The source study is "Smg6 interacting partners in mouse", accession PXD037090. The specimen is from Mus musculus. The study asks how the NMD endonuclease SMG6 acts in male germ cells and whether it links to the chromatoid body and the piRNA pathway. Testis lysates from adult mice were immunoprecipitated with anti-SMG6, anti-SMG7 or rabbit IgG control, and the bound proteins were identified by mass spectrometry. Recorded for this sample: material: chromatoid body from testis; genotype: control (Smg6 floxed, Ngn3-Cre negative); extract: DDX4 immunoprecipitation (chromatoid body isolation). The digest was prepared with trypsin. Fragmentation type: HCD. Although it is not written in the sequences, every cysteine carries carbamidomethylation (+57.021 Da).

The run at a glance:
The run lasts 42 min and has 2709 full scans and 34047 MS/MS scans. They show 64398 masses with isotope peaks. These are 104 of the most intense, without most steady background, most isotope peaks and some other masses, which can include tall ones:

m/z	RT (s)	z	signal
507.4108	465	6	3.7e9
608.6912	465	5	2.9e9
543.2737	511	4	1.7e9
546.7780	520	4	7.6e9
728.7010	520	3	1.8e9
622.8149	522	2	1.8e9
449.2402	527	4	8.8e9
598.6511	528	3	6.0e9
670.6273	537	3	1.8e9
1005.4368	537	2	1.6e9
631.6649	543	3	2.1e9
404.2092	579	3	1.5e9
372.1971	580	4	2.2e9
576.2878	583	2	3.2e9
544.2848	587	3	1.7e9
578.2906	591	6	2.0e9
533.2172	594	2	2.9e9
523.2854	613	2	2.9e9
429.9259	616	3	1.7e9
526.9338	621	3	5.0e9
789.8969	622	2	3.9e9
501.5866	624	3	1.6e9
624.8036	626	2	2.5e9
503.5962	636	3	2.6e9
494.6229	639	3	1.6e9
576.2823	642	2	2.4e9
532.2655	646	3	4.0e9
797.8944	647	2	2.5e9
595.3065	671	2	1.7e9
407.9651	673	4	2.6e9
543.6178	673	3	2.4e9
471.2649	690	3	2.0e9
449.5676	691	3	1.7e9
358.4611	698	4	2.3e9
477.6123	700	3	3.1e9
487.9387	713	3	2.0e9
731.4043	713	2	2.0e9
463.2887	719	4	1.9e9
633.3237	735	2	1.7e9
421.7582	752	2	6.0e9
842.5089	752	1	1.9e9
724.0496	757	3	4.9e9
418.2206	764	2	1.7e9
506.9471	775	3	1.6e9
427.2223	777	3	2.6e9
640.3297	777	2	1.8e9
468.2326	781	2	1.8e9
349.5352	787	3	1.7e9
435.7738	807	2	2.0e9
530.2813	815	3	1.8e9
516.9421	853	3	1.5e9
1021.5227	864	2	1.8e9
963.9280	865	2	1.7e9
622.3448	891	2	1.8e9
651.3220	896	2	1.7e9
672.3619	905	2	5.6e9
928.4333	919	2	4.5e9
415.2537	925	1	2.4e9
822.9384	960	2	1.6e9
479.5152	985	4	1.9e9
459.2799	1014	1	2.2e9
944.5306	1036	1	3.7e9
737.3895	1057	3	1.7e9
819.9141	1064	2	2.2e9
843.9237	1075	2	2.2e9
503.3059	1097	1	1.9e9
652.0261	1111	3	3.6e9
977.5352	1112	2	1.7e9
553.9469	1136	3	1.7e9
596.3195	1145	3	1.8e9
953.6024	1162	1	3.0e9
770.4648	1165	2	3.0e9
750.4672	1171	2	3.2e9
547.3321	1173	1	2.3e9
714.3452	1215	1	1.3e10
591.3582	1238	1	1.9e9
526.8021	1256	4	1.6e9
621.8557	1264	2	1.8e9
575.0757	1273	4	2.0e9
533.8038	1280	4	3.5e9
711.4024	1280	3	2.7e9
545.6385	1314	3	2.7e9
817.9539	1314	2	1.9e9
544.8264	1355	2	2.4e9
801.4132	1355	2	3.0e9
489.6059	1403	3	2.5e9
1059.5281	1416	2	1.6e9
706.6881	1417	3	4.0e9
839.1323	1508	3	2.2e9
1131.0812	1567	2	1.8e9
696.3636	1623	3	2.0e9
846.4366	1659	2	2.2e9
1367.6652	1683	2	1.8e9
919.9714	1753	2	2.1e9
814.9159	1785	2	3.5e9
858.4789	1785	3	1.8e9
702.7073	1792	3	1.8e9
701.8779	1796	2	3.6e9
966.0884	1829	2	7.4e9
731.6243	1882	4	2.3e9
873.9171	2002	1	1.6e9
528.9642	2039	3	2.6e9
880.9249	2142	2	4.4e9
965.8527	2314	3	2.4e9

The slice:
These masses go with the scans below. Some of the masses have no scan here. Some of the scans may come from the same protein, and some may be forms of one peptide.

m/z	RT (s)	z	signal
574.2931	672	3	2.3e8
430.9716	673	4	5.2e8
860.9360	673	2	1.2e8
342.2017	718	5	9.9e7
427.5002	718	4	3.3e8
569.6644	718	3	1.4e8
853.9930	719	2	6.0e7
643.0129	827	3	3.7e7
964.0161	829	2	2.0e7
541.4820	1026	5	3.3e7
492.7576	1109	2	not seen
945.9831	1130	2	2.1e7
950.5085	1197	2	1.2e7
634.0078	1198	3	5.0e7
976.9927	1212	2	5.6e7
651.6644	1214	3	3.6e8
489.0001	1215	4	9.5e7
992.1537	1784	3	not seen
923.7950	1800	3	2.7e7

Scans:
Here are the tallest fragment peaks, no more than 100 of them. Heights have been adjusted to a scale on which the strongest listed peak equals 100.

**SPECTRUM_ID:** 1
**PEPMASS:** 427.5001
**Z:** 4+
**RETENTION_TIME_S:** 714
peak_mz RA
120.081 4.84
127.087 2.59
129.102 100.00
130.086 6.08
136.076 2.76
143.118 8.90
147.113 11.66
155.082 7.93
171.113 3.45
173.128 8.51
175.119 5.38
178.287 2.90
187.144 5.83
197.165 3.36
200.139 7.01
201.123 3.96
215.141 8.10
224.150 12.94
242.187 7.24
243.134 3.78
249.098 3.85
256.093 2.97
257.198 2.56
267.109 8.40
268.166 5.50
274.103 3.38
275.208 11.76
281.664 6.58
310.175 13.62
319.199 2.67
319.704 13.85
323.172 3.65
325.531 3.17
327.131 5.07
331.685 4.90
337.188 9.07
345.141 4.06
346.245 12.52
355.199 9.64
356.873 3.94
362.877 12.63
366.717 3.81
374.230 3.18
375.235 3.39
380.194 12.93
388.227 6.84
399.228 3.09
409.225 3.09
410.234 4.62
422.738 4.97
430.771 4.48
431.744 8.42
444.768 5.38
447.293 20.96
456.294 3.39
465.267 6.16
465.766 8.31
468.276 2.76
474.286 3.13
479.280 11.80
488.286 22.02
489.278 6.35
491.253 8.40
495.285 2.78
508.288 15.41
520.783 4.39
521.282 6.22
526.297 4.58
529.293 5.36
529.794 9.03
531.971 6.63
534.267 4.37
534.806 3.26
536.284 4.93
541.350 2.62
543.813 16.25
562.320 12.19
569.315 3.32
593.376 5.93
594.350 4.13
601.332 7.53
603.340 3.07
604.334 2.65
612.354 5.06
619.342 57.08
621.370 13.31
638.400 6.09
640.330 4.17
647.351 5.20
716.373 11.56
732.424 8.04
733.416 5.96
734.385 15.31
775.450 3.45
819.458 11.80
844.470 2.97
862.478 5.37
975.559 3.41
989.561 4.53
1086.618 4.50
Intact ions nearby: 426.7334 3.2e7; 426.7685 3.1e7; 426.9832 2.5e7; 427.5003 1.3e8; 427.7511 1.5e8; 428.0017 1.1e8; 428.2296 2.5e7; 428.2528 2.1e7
Annotation: 127.09 (internal PG-CO) | 129.10 (y1-H2O) | 130.09 (y1-NH3) | 143.12 (internal GL-CO) | 147.11 (y1) | 155.08 (internal PG) | 171.11 (internal GL) | 173.13 (internal LS-CO) | 200.14 (internal AK) | 201.12 (internal LS) | 215.14 (internal IE-CO) | 224.15 (y4++) | 242.19 (b2) | 243.13 (internal IE) | 249.10 (internal EH-H2O) | 256.09 (internal GDT-H2O) | 257.20 (y2-H2O) | 267.11 (internal EH) | 268.17 (internal PGL) | 274.10 (internal GDT) | 275.21 (y2) | 281.66 (y5++) | 310.18 (y6++) | 345.14 (internal GDTA) | 346.25 (y3) | 355.20 (internal PGLS) | 362.88 (y11+++) | 366.72 (y7++) | 380.19 (internal IEH) | 388.23 (b7++) | 399.23 (y15++++) | 410.23 (y8++) | 444.77 (b8++) | 447.29 (y4) | 479.28 (b9-H2O++) | 488.29 (b9++) | 495.29 (y10++) | 508.29 (internal KIEH) | 531.97 (y15+++) | 534.81 (y11-H2O++) | 543.81 (y11++) | 562.32 (y5) | 593.38 (a5) | 601.33 (y6-H2O) | 603.34 (y12-H2O++) | 619.34 (y6) | 621.37 (b5) | 732.42 (y7) | 775.45 (b7) | 819.46 (y8) | 975.56 (b9) | 989.56 (y10) | 1086.62 (y11)
Putative IDs:
1) IKIEHPGLSIGDTAKK (confident)
From: High mobility group protein B2 (Hmgb2, P30681)

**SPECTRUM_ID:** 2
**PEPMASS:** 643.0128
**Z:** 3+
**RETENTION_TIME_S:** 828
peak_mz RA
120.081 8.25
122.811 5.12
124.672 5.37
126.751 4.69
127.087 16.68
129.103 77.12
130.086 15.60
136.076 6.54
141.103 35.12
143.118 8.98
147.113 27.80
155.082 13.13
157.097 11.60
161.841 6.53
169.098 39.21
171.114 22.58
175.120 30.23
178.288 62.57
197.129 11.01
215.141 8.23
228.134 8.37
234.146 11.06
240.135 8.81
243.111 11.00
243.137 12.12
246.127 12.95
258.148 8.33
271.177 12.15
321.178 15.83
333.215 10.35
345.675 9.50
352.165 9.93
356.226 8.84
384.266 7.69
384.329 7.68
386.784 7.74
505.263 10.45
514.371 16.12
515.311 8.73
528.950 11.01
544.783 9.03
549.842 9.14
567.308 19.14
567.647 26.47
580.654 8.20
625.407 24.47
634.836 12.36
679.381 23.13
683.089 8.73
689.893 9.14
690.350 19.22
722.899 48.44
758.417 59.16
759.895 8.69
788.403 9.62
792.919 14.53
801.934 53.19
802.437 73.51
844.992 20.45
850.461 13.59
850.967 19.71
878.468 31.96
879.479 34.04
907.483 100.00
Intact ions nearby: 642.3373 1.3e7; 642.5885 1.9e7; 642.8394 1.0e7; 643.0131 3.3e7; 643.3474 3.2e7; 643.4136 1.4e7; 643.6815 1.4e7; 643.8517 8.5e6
Annotation: 129.10 (y1-H2O) | 130.09 (y1-NH3) | 143.12 (a2) | 147.11 (y1) | 171.11 (b2) | 228.13 (b3) | 234.15 (y2) | 321.18 (y3) | 345.68 (y7++) | 544.78 (y11++) | 567.31 (y17+++) | 567.65 (y17+++ M+1) | 679.38 (y13++) | 690.35 (y7) | 722.90 (y14++) | 758.42 (y15++) | 792.92 (y16-H2O++) | 801.93 (y16++) | 802.44 (y16++ M+1) | 850.46 (y17++) | 850.97 (y17++ M+1) | 907.48 (y19++)
Putative IDs:
1) LGGPSASLRPLTSPSANSSK (confident)
From: Tether containing UBX domain for GLUT4 (Aspscr1, Q8VBT9)

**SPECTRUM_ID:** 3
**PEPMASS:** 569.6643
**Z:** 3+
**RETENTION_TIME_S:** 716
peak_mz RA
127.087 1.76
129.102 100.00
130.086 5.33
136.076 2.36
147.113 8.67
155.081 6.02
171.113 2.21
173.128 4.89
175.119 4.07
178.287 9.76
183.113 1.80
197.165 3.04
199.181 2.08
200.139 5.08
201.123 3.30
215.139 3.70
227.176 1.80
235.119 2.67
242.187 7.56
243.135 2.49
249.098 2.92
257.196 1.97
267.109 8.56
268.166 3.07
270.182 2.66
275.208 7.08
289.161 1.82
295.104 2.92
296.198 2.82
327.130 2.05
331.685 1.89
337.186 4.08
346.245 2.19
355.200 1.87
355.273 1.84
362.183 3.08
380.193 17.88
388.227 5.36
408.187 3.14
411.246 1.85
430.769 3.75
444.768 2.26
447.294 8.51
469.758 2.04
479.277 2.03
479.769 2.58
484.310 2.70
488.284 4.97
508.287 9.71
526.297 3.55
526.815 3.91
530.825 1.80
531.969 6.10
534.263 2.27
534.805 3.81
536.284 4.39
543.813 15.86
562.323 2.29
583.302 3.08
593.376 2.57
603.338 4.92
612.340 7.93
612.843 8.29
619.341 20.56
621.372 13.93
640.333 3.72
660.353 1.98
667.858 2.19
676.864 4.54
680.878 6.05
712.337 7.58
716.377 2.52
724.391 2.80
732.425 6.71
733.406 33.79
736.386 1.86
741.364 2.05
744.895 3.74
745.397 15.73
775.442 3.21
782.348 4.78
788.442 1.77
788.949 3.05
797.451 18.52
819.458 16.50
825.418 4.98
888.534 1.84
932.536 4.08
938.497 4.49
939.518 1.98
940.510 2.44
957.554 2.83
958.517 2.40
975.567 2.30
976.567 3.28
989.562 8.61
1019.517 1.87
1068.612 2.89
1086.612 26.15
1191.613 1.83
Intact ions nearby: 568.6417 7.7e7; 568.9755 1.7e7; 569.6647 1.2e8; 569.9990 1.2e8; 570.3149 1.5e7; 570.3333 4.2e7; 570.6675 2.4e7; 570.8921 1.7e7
The same neutral mass as scan 1, at another charge and at about the same time. Recurring here: scan 1's y5, y6, y7, y8, y10, y11, y11++ and y15+++.
Annotation: 127.09 (internal PG-CO) | 129.10 (y1-H2O) | 130.09 (y1-NH3) | 147.11 (y1) | 155.08 (internal PG) | 171.11 (internal GL) | 173.13 (internal LS-CO) | 183.11 (internal LS-H2O) | 200.14 (internal AK) | 201.12 (internal LS) | 215.14 (internal IE-CO) | 235.12 (internal HP) | 242.19 (b2) | 243.14 (internal IE) | 249.10 (internal EH-H2O) | 257.20 (y2-H2O) | 267.11 (internal EH) | 268.17 (internal PGL) | 275.21 (y2) | 346.25 (y3) | 355.20 (internal PGLS) | 355.27 (b3) | 362.18 (internal IEH-H2O) | 380.19 (internal IEH) | 388.23 (b7++) | 444.77 (b8++) | 447.29 (y4) | 479.28 (b9-H2O++) | 479.77 (b9-NH3++) | 484.31 (b4) | 488.28 (b9++) | 508.29 (internal KIEH) | 531.97 (y15+++) | 534.81 (y11-H2O++) | 543.81 (y11++) | 562.32 (y5) | 593.38 (a5) | 603.34 (y12-H2O++) | 612.34 (y12++) | 612.84 (y12++ M+1) | 619.34 (y6) | 621.37 (b5) | 667.86 (y13-H2O++) | 676.86 (y13++) | 724.39 (y14-H2O++) | 732.43 (y7) | 733.41 (y14++) | 775.44 (b7) | 788.44 (y15-H2O++) | 788.95 (y15-H2O++ M+1) | 797.45 (y15++) | 819.46 (y8) | 888.53 (b8) | 932.54 (y9) | 957.55 (b9-H2O) | 975.57 (b9) | 989.56 (y10) | 1068.61 (y11-H2O) | 1086.61 (y11)
Putative IDs:
1) IKIEHPGLSIGDTAKK (confident)
From: High mobility group protein B2 (Hmgb2, P30681)

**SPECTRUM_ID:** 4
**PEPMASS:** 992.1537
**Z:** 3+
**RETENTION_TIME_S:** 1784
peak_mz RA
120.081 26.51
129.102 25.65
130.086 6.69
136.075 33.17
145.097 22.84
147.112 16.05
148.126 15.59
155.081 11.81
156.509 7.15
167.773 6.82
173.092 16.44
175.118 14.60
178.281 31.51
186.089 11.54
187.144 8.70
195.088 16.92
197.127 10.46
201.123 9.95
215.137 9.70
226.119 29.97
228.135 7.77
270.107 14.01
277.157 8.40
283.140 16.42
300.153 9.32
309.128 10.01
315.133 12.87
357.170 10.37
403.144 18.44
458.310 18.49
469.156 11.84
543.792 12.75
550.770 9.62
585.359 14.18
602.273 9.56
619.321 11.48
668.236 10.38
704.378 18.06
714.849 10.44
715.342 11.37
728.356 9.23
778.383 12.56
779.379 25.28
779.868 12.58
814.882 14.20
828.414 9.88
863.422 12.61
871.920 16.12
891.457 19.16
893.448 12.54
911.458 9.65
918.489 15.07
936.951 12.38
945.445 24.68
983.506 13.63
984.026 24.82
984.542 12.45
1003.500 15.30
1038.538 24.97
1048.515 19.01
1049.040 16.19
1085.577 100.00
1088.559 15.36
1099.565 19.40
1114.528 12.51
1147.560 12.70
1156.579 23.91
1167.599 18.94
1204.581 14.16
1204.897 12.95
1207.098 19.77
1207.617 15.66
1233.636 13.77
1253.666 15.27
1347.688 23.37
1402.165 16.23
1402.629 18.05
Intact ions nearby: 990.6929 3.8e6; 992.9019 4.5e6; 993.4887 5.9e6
Annotation: 120.08 (F immonium) | 136.08 (Y immonium) | 175.12 (y1) | 195.09 (b2) | 283.14 (internal PAN) | 309.13 (b3) | 315.13 (internal EAN) | 458.31 (y4) | 469.16 (b4) | 550.77 (b10-H2O++) | 704.38 (y6) | 714.85 (b12++) | 814.88 (b14++) | 945.45 (b16++) | 1003.50 (b9) | 1085.58 (y10) | 1253.67 (y22++)
Putative IDs:
1) GHNCPKPVLN(deam)FYEANFPANVMDVIAR (likely)
From: Probable ATP-dependent RNA helicase DDX5 (Ddx5, Q61656), if the peptide is right

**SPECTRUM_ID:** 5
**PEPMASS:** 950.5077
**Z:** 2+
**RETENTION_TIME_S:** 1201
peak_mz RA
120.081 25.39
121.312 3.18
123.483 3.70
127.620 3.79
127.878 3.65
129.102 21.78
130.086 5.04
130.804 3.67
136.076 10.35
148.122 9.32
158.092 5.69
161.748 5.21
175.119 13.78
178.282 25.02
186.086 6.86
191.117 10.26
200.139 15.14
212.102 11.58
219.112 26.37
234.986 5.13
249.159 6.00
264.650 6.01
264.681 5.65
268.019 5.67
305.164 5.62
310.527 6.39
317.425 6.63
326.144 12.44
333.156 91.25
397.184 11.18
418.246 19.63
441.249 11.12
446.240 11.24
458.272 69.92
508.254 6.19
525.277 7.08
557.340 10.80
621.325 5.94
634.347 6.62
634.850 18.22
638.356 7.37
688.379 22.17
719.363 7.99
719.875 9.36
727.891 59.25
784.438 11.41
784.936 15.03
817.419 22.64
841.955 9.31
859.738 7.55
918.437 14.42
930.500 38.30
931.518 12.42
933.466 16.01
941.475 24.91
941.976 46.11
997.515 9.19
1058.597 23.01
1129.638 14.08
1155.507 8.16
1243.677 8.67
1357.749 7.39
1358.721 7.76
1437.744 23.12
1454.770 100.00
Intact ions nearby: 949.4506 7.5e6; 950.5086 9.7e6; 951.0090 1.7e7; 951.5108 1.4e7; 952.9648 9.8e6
Annotation: 120.08 (F immonium) | 158.09 (y1-NH3) | 175.12 (y1) | 186.09 (internal AN) | 191.12 (a2) | 200.14 (internal AK) | 212.10 (internal PN) | 219.11 (b2) | 305.16 (a3) | 326.14 (internal PNN) | 333.16 (b3) | 397.18 (internal PNNA) | 418.25 (a4) | 441.25 (y4-NH3) | 446.24 (b4) | 458.27 (y4) | 525.28 (b5-H2O) | 557.34 (y5) | 638.36 (internal PNNAKL) | 688.38 (y6) | 727.89 (y13++) | 784.44 (y14++) | 784.94 (y14++ M+1) | 817.42 (y7) | 930.50 (y8) | 1058.60 (y9) | 1129.64 (y10) | 1243.68 (y11) | 1437.74 (y13-NH3) | 1454.77 (y13)
Putative IDs:
1) FANLPNNAKLEMVPVSR (confident)
From: Tether containing UBX domain for GLUT4 (Aspscr1, Q8VBT9)

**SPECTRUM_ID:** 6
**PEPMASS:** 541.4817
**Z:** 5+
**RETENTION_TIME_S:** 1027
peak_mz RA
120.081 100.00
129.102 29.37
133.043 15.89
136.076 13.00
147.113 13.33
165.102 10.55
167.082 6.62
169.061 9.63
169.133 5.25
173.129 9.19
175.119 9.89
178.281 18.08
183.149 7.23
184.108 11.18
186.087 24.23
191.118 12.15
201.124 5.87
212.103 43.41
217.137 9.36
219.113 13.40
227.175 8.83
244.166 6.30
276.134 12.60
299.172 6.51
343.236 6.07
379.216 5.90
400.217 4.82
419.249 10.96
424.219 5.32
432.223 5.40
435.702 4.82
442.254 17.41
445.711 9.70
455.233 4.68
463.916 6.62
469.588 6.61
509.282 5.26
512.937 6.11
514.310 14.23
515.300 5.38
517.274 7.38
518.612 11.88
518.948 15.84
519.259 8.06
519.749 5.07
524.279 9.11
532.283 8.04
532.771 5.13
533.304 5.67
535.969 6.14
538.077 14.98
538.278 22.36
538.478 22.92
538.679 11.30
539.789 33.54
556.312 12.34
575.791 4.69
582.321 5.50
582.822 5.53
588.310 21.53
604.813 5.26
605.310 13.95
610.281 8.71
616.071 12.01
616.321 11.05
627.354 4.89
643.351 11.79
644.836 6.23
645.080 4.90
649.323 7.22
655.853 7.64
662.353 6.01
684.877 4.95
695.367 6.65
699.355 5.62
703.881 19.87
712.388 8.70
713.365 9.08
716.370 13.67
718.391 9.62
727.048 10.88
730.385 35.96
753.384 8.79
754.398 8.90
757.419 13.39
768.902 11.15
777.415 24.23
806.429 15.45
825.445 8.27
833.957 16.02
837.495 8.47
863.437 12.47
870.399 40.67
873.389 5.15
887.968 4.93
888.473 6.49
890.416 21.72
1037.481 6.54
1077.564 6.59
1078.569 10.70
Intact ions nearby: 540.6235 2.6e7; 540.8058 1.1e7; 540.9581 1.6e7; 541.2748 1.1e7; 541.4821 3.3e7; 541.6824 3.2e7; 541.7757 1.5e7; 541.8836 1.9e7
Annotation: 120.08 (F immonium) | 129.10 (y1-H2O) | 133.04 (C(cam) immonium) | 147.11 (y1) | 219.11 (b4-H2O++) | 244.17 (y2) | 445.71 (y7++) | 469.59 (b13+++) | 514.31 (y4) | 518.61 (b14+++) | 518.95 (b14+++ M+1) | 538.08 (p-NH3^5) | 538.28 (p-NH3^5 M+1) | 538.48 (p-NH3^5 M+2) | 538.68 (p-NH3^5 M+3) | 556.31 (b15+++) | 575.79 (y9++) | 605.31 (b6-H2O) | 643.35 (y5) | 649.32 (y10++) | 695.37 (b13-NH3++) | 703.88 (b13++) | 730.39 (y6) | 768.90 (b14-NH3++) | 777.42 (b14++) | 825.45 (b15-NH3++) | 833.96 (b15++) | 873.39 (y7-NH3) | 890.42 (y7) | 1037.48 (y8)
Putative IDs:
1) KDPNAPKRPPSAFFLFCSENRPK (probable)
From: High mobility group protein B2 (Hmgb2, P30681)
Further peaks fit a co-eluting peptide: FAFQAEVNR (2+), giving 175.12 (y1) | 517.27 (y4) | 588.31 (y5) | 716.37 (y6) | 863.44 (y7)

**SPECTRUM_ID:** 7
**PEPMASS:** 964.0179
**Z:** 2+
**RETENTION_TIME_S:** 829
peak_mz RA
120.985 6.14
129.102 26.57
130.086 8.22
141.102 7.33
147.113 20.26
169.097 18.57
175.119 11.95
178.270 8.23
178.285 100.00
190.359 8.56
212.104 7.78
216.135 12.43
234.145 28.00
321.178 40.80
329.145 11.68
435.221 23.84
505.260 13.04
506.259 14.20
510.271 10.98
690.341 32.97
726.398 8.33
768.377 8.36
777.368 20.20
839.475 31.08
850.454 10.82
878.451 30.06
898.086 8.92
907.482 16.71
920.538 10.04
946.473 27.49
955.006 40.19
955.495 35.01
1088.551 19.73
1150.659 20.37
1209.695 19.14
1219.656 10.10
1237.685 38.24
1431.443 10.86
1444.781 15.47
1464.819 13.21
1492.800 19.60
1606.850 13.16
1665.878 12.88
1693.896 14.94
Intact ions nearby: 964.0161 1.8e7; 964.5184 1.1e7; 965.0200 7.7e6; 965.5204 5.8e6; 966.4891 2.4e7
Same neutral mass as scan 2, in a different charge state and at about the same time. Shared peaks include that scan's y1, y2, y3, y7, y17++ and y19++.
Annotation: 129.10 (y1-H2O) | 130.09 (y1-NH3) | 147.11 (y1) | 212.10 (internal GGP) | 216.14 (y2-H2O) | 234.15 (y2) | 321.18 (y3) | 435.22 (y4) | 506.26 (y5) | 690.34 (y7) | 777.37 (y8) | 839.48 (b9) | 850.45 (y17++) | 907.48 (y19++) | 955.01 (p-H2O++) | 955.50 (p-NH3++) | 1088.55 (y11) | 1150.66 (b12) | 1209.70 (a13) | 1237.69 (b13) | 1444.78 (y14) | 1464.82 (a16) | 1492.80 (b16) | 1606.85 (b17) | 1693.90 (b18)
Putative IDs:
1) LGGPSASLRPLTSPSANSSK (confident)
From: Tether containing UBX domain for GLUT4 (Aspscr1, Q8VBT9)

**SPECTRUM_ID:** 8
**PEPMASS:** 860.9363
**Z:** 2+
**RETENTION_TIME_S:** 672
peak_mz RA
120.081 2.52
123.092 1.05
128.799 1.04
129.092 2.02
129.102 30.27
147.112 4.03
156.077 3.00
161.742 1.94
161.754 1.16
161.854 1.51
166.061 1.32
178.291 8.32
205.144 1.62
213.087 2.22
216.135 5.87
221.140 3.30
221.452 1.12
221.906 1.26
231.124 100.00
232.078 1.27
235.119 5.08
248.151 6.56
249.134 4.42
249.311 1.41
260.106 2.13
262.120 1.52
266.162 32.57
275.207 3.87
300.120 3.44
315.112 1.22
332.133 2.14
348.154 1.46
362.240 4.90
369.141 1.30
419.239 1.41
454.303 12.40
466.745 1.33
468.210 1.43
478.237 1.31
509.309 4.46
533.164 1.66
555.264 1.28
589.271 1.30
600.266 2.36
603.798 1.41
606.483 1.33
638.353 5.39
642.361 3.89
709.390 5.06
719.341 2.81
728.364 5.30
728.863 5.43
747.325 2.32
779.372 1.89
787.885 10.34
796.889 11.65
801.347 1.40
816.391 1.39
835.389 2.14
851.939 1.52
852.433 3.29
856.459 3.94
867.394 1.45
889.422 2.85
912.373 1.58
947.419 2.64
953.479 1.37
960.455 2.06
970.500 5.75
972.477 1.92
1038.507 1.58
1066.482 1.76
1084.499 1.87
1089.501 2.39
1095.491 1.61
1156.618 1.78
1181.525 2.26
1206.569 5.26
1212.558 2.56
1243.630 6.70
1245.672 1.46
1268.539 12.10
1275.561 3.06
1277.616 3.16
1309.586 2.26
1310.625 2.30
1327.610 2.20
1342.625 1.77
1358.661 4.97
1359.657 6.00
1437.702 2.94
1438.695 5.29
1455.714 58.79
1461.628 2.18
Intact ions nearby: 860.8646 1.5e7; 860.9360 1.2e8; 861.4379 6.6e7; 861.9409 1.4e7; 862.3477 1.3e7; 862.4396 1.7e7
Annotation: 120.08 (F immonium) | 129.10 (y1-H2O) | 147.11 (y1) | 213.09 (internal PD) | 216.14 (internal SK) | 235.12 (internal HP) | 248.15 (b2-H2O) | 249.13 (b2-NH3) | 262.12 (internal NF) | 266.16 (b2) | 275.21 (y2) | 300.12 (internal PDS) | 348.15 (internal FAE) | 362.24 (y3) | 478.24 (b4) | 509.31 (y4) | 600.27 (internal PDSSVN) | 638.35 (y5) | 709.39 (y6) | 728.36 (y13++) | 728.86 (y13++ M+1) | 779.37 (b14-NH3++) | 787.89 (b14++) | 796.89 (y14++) | 851.94 (p-H2O++) | 852.43 (p-NH3++) | 856.46 (y7) | 953.48 (y8-NH3) | 970.50 (y8) | 1212.56 (b11) | 1243.63 (y11) | 1358.66 (y12) | 1359.66 (y12 M+1) | 1437.70 (y13-H2O) | 1438.70 (y13-NH3) | 1455.71 (y13)
Putative IDs:
1) KHPDSSVNFAEFSKK (confident)
From: High mobility group protein B2 (Hmgb2, P30681)
Further peaks fit a co-eluting peptide: SSQEEVRSYSDPPLK (2+), giving 454.30 (y4) | 816.39 (b7) | 1066.48 (b9) | 1268.54 (b11)

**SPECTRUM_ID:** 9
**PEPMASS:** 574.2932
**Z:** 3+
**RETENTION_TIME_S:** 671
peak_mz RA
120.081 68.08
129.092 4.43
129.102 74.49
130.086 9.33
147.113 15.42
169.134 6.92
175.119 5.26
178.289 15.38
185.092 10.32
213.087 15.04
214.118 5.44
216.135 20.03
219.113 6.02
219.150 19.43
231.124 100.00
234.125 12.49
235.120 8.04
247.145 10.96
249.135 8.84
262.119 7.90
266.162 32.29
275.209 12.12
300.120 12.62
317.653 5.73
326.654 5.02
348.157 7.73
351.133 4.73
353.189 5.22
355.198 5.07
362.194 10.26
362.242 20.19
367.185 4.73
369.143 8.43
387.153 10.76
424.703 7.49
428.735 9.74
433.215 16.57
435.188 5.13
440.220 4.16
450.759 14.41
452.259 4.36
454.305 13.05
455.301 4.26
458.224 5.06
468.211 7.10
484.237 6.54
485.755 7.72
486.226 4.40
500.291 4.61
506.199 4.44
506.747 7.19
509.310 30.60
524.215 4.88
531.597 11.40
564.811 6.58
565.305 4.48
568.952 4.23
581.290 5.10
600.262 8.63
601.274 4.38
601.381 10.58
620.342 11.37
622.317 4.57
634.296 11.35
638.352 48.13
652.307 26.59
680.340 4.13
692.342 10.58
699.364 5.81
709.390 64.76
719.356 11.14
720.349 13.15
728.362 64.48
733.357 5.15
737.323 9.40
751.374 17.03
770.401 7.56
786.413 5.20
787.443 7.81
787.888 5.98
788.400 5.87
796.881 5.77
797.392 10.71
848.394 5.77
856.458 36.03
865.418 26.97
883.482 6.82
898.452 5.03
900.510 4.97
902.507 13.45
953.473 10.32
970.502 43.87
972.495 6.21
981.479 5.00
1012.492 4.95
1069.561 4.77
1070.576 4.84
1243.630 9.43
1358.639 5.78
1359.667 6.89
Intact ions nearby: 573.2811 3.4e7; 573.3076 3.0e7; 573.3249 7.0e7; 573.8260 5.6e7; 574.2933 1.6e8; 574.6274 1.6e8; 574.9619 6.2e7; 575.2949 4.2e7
Same neutral mass as scan 8, in a different charge state and at about the same time. Shared peaks include that scan's y4, y5, y6, y7, y8, y11, y13++ and y14++.
Annotation: 120.08 (F immonium) | 129.10 (y1-H2O) | 130.09 (y1-NH3) | 147.11 (y1) | 185.09 (internal PD-CO) | 213.09 (internal PD) | 214.12 (internal VN) | 216.14 (internal SK) | 219.11 (internal FA) | 234.13 (internal NF-CO) | 235.12 (internal HP) | 249.14 (b2-NH3) | 262.12 (internal NF) | 266.16 (b2) | 275.21 (y2) | 300.12 (internal PDS) | 317.65 (b6-H2O++) | 326.65 (b6++) | 348.16 (internal FAE) | 355.20 (y6++) | 362.24 (y3) | 367.19 (b7-H2O++) | 387.15 (internal PDSS) | 424.70 (b8-NH3++) | 428.74 (y7++) | 433.22 (b8++) | 435.19 (internal AEFS) | 485.76 (y8++) | 506.75 (b9++) | 509.31 (y4) | 531.60 (y14+++) | 600.26 (internal PDSSVN) | 620.34 (y5-H2O) | 622.32 (y11++) | 634.30 (b6-H2O) | 638.35 (y5) | 652.31 (b6) | 709.39 (y6) | 719.36 (y13-H2O++) | 728.36 (y13++) | 733.36 (b7-H2O) | 751.37 (b7) | 787.89 (b14++) | 796.88 (y14++) | 848.39 (b8-NH3) | 856.46 (y7) | 865.42 (b8) | 953.47 (y8-NH3) | 970.50 (y8) | 1012.49 (b9) | 1069.56 (y9) | 1243.63 (y11)
Putative IDs:
1) KHPDSSVNFAEFSKK (confident)
From: High mobility group protein B2 (Hmgb2, P30681)

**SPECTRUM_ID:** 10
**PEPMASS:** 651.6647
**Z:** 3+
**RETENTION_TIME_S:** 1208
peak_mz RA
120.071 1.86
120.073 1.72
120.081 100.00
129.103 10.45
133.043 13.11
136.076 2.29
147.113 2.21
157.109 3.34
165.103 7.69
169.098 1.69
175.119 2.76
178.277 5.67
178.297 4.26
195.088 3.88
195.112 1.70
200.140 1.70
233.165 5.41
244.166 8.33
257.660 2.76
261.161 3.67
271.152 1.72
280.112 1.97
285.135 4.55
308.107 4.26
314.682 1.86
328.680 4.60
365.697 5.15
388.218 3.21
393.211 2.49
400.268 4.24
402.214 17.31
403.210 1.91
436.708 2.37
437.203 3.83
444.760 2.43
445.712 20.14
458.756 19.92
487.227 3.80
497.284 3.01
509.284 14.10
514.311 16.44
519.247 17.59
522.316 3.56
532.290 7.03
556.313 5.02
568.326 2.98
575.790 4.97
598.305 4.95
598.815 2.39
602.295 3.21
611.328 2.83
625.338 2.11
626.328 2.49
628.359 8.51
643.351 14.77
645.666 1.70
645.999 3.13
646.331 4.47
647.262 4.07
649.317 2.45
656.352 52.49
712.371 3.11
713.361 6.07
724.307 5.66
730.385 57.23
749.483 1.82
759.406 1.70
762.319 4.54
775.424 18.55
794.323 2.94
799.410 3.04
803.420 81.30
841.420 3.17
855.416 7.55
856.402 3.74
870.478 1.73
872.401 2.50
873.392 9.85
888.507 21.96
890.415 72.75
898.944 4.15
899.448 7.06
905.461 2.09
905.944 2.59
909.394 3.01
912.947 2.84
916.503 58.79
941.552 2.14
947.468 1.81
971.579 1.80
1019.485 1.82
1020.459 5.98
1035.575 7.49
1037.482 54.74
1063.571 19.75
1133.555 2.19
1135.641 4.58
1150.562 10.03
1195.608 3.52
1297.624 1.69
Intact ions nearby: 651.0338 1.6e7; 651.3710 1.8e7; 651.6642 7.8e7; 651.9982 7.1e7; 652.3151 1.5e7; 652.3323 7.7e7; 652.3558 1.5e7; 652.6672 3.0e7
Compared with scan 6, the neutral mass is about 750.40 Da lighter. Shared peaks include scan 6's y4, y5, y6, y7, y7++, y8, y9++ and y10++. Shifted by that mass, divided by the ion's charge: that scan's b13++ to 328.68 (b6++ here), b14++ to 402.21 (b7++ here), b15++ to 458.76 (b8++ here).
Annotation: 120.08 (F immonium) | 129.10 (y1-H2O) | 133.04 (C(cam) immonium) | 147.11 (y1) | 195.11 (internal PP) | 233.17 (internal FL-CO) | 244.17 (y2) | 257.66 (y4++) | 261.16 (internal FL) | 271.15 (internal NR) | 280.11 (internal FC-CO) | 308.11 (internal FC) | 328.68 (b6++) | 365.70 (y6++) | 393.21 (b7-H2O++) | 400.27 (y3) | 402.21 (b7++) | 436.71 (y7-H2O++) | 437.20 (y7-NH3++) | 445.71 (y7++) | 458.76 (b8++) | 487.23 (internal SENR) | 497.28 (y4-NH3) | 509.28 (b5) | 514.31 (y4) | 519.25 (y8++) | 532.29 (b9++) | 575.79 (y9++) | 625.34 (y5-H2O) | 626.33 (y5-NH3) | 628.36 (a6) | 643.35 (y5) | 645.67 (p-H2O+++) | 646.00 (p-H2O+++ M+1) | 646.33 (p-H2O+++ M+2) | 649.32 (y10++) | 656.35 (b6) | 712.37 (y6-H2O) | 713.36 (y6-NH3) | 730.39 (y6) | 775.42 (a7) | 803.42 (b7) | 841.42 (y14-H2O++) | 855.42 (b14++) | 872.40 (y7-H2O) | 873.39 (y7-NH3) | 888.51 (a8) | 890.42 (y7) | 898.94 (y15++) | 899.45 (y15++ M+1) | 916.50 (b8) | 1020.46 (y8-NH3) | 1035.58 (a9) | 1037.48 (y8) | 1063.57 (b9) | 1150.56 (y9)
Putative IDs:
1) RPPSAFFLFCSENRPK (confident)
From: High mobility group protein B2 (Hmgb2, P30681)

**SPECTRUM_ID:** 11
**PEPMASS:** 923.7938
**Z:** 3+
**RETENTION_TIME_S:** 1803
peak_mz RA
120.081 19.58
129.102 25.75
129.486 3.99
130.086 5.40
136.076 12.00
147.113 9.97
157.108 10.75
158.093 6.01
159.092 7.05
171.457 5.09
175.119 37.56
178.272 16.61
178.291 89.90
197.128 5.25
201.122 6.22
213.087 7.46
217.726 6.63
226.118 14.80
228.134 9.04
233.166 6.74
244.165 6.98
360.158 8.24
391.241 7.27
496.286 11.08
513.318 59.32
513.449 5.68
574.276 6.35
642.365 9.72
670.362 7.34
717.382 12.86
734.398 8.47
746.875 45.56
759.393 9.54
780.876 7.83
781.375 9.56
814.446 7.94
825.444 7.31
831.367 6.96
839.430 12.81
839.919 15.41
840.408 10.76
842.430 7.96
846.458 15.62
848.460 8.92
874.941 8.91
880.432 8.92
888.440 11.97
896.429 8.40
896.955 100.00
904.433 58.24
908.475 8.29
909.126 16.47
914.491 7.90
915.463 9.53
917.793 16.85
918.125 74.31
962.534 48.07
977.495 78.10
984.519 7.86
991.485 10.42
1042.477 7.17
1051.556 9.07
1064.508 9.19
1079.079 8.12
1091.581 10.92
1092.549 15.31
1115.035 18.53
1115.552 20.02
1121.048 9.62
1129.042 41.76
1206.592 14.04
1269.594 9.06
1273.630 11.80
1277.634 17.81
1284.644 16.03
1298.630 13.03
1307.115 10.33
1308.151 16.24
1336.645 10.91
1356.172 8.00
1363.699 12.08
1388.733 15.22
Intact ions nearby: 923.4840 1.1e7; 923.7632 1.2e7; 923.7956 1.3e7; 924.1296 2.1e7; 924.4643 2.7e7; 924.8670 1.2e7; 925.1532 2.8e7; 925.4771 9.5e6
Annotation: 120.08 (F immonium) | 136.08 (Y immonium) | 157.11 (y1-H2O) | 158.09 (y1-NH3) | 175.12 (y1) | 226.12 (internal PQ) | 360.16 (internal MLD) | 496.29 (y4-NH3) | 513.32 (y4) | 642.37 (y5) | 717.38 (b12++) | 746.88 (y12++) | 839.43 (b14++) | 839.92 (y14++) | 846.46 (y7) | 888.44 (b15-NH3++) | 896.96 (b15++) | 904.43 (y15++) | 917.79 (p-H2O+++) | 918.13 (p-NH3+++) | 962.53 (b8) | 977.50 (y8) | 1064.51 (b18++) | 1091.58 (b9) | 1115.55 (y19-H2O++) | 1129.04 (b19++) | 1277.63 (b11) | 1298.63 (y22-NH3++) | 1307.12 (y22++) | 1336.65 (y11)
Putative IDs:
1) RTTYLVLDEADRMLDMGFEPQIR (confident)
From: Probable ATP-dependent RNA helicase DDX5 (Ddx5, Q61656)

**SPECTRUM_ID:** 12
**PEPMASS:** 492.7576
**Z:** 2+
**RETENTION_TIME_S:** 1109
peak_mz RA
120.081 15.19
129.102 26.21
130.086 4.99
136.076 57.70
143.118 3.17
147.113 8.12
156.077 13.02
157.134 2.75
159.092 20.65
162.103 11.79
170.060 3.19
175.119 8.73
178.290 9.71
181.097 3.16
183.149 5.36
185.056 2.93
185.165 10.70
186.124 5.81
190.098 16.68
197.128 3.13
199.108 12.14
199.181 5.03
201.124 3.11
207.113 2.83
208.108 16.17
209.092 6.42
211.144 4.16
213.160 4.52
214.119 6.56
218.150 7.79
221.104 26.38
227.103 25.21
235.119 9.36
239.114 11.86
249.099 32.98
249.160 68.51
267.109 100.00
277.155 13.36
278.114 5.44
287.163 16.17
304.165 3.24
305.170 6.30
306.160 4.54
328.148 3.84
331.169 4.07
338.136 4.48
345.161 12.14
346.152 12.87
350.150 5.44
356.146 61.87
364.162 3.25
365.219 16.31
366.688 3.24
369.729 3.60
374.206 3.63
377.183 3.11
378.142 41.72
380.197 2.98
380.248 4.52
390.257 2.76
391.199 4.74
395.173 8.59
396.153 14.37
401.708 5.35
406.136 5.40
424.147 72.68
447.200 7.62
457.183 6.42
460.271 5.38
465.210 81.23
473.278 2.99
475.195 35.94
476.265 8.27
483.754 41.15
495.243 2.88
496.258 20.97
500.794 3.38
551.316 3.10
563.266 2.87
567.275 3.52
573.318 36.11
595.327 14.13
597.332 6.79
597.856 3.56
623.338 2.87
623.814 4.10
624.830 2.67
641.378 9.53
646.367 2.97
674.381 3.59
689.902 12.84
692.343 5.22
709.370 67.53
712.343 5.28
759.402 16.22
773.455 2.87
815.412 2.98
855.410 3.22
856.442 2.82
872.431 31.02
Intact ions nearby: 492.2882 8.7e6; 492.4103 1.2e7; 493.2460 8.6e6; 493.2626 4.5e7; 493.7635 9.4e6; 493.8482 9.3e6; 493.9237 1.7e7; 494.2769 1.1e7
Annotation: 159.09 (W immonium) | 175.12 (y1) | 208.11 (b2-H2O) | 209.09 (b2-NH3) | 287.16 (y5++) | 306.16 (y2) | 380.20 (y6++) | 395.17 (b3-NH3) | 476.27 (y4) | 483.75 (p-H2O++) | 573.32 (y5) | 759.40 (y6) | 856.44 (y7)
Putative IDs:
1) QPWPGIMR (probable)
From: Acetyl-coenzyme A synthetase, cytoplasmic (Acss2, Q9QXG4)

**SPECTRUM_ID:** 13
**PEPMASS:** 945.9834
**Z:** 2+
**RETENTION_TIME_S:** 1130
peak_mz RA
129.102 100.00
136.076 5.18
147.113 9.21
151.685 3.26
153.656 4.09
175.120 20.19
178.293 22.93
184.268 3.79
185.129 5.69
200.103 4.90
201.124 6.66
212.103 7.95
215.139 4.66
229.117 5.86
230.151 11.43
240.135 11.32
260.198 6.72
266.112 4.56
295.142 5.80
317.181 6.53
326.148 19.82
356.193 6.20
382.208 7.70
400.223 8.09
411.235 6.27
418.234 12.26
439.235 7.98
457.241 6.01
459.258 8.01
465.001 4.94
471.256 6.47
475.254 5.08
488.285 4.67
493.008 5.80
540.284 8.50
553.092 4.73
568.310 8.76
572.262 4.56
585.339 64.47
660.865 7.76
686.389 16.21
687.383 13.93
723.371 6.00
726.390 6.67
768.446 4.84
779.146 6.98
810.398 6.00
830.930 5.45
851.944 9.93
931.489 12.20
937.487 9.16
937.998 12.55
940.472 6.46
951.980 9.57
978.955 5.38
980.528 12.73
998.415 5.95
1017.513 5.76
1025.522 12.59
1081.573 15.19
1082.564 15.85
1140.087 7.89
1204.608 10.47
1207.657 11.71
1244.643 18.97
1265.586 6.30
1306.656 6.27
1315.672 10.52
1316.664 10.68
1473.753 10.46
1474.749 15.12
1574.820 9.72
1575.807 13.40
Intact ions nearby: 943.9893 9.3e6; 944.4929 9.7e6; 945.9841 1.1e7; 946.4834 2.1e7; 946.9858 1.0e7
Annotation: 129.10 (y1-H2O) | 136.08 (Y immonium) | 147.11 (y1) | 260.20 (y2) | 317.18 (b3) | 326.15 (internal PNN) | 400.22 (b4-H2O) | 418.23 (b4) | 439.24 (internal PNNI) | 457.24 (b5-H2O) | 471.26 (y4-NH3) | 475.25 (b5) | 488.29 (y4) | 568.31 (y5-NH3) | 585.34 (y5) | 686.39 (y6) | 810.40 (b8) | 851.94 (y15++) | 937.49 (p-NH3++) | 980.53 (y8) | 1081.57 (y9) | 1244.64 (y10) | 1306.66 (b12) | 1315.67 (y11) | 1316.66 (y11 M+1) | 1473.75 (y13) | 1474.75 (y13 M+1) | 1574.82 (y14)
Putative IDs:
1) STKTGTAYTFFTPNNIK (confident)
From: Probable ATP-dependent RNA helicase DDX5 (Ddx5, Q61656)

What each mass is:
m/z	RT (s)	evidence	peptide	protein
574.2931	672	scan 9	KHPDSSVNFAEFSKK	Hmgb2
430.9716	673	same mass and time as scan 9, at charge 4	KHPDSSVNFAEFSKK	Hmgb2
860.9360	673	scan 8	KHPDSSVNFAEFSKK	Hmgb2
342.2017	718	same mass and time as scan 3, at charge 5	IKIEHPGLSIGDTAKK	Hmgb2
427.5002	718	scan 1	IKIEHPGLSIGDTAKK	Hmgb2
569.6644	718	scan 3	IKIEHPGLSIGDTAKK	Hmgb2
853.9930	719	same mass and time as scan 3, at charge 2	IKIEHPGLSIGDTAKK	Hmgb2
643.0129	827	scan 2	LGGPSASLRPLTSPSANSSK	Aspscr1
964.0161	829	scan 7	LGGPSASLRPLTSPSANSSK	Aspscr1
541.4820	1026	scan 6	KDPNAPKRPPSAFFLFCSENRPK	Hmgb2
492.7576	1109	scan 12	QPWPGIMR	Acss2
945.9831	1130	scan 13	STKTGTAYTFFTPNNIK	Ddx5
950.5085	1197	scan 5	FANLPNNAKLEMVPVSR	Aspscr1
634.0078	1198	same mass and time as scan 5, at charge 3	FANLPNNAKLEMVPVSR	Aspscr1
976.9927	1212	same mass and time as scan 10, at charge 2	RPPSAFFLFCSENRPK	Hmgb2
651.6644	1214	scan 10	RPPSAFFLFCSENRPK	Hmgb2
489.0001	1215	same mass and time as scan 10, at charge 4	RPPSAFFLFCSENRPK	Hmgb2
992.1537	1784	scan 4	GHNCPKPVLN(deam)FYEANFPANVMDVIAR (uncertain)	Ddx5, if the peptide is right
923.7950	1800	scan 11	RTTYLVLDEADRMLDMGFEPQIR	Ddx5

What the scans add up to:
- Scans 1, 3, 6, 8, 9 and 10: 4 peptides of High mobility group protein B2 (Hmgb2, P30681). These scans cover residues 30-44 and 90-128 of its 210 residues.
- Scans 2, 5 and 7: 2 peptides of Tether containing UBX domain for GLUT4 (Aspscr1, Q8VBT9). These scans cover residues 67-83 and 267-286 of its 550 residues.
- Scans 11 and 13: 2 peptides of Probable ATP-dependent RNA helicase DDX5 (Ddx5, Q61656). These scans cover residues 241-263 and 435-451 of its 614 residues. Scan 4 may belong here too.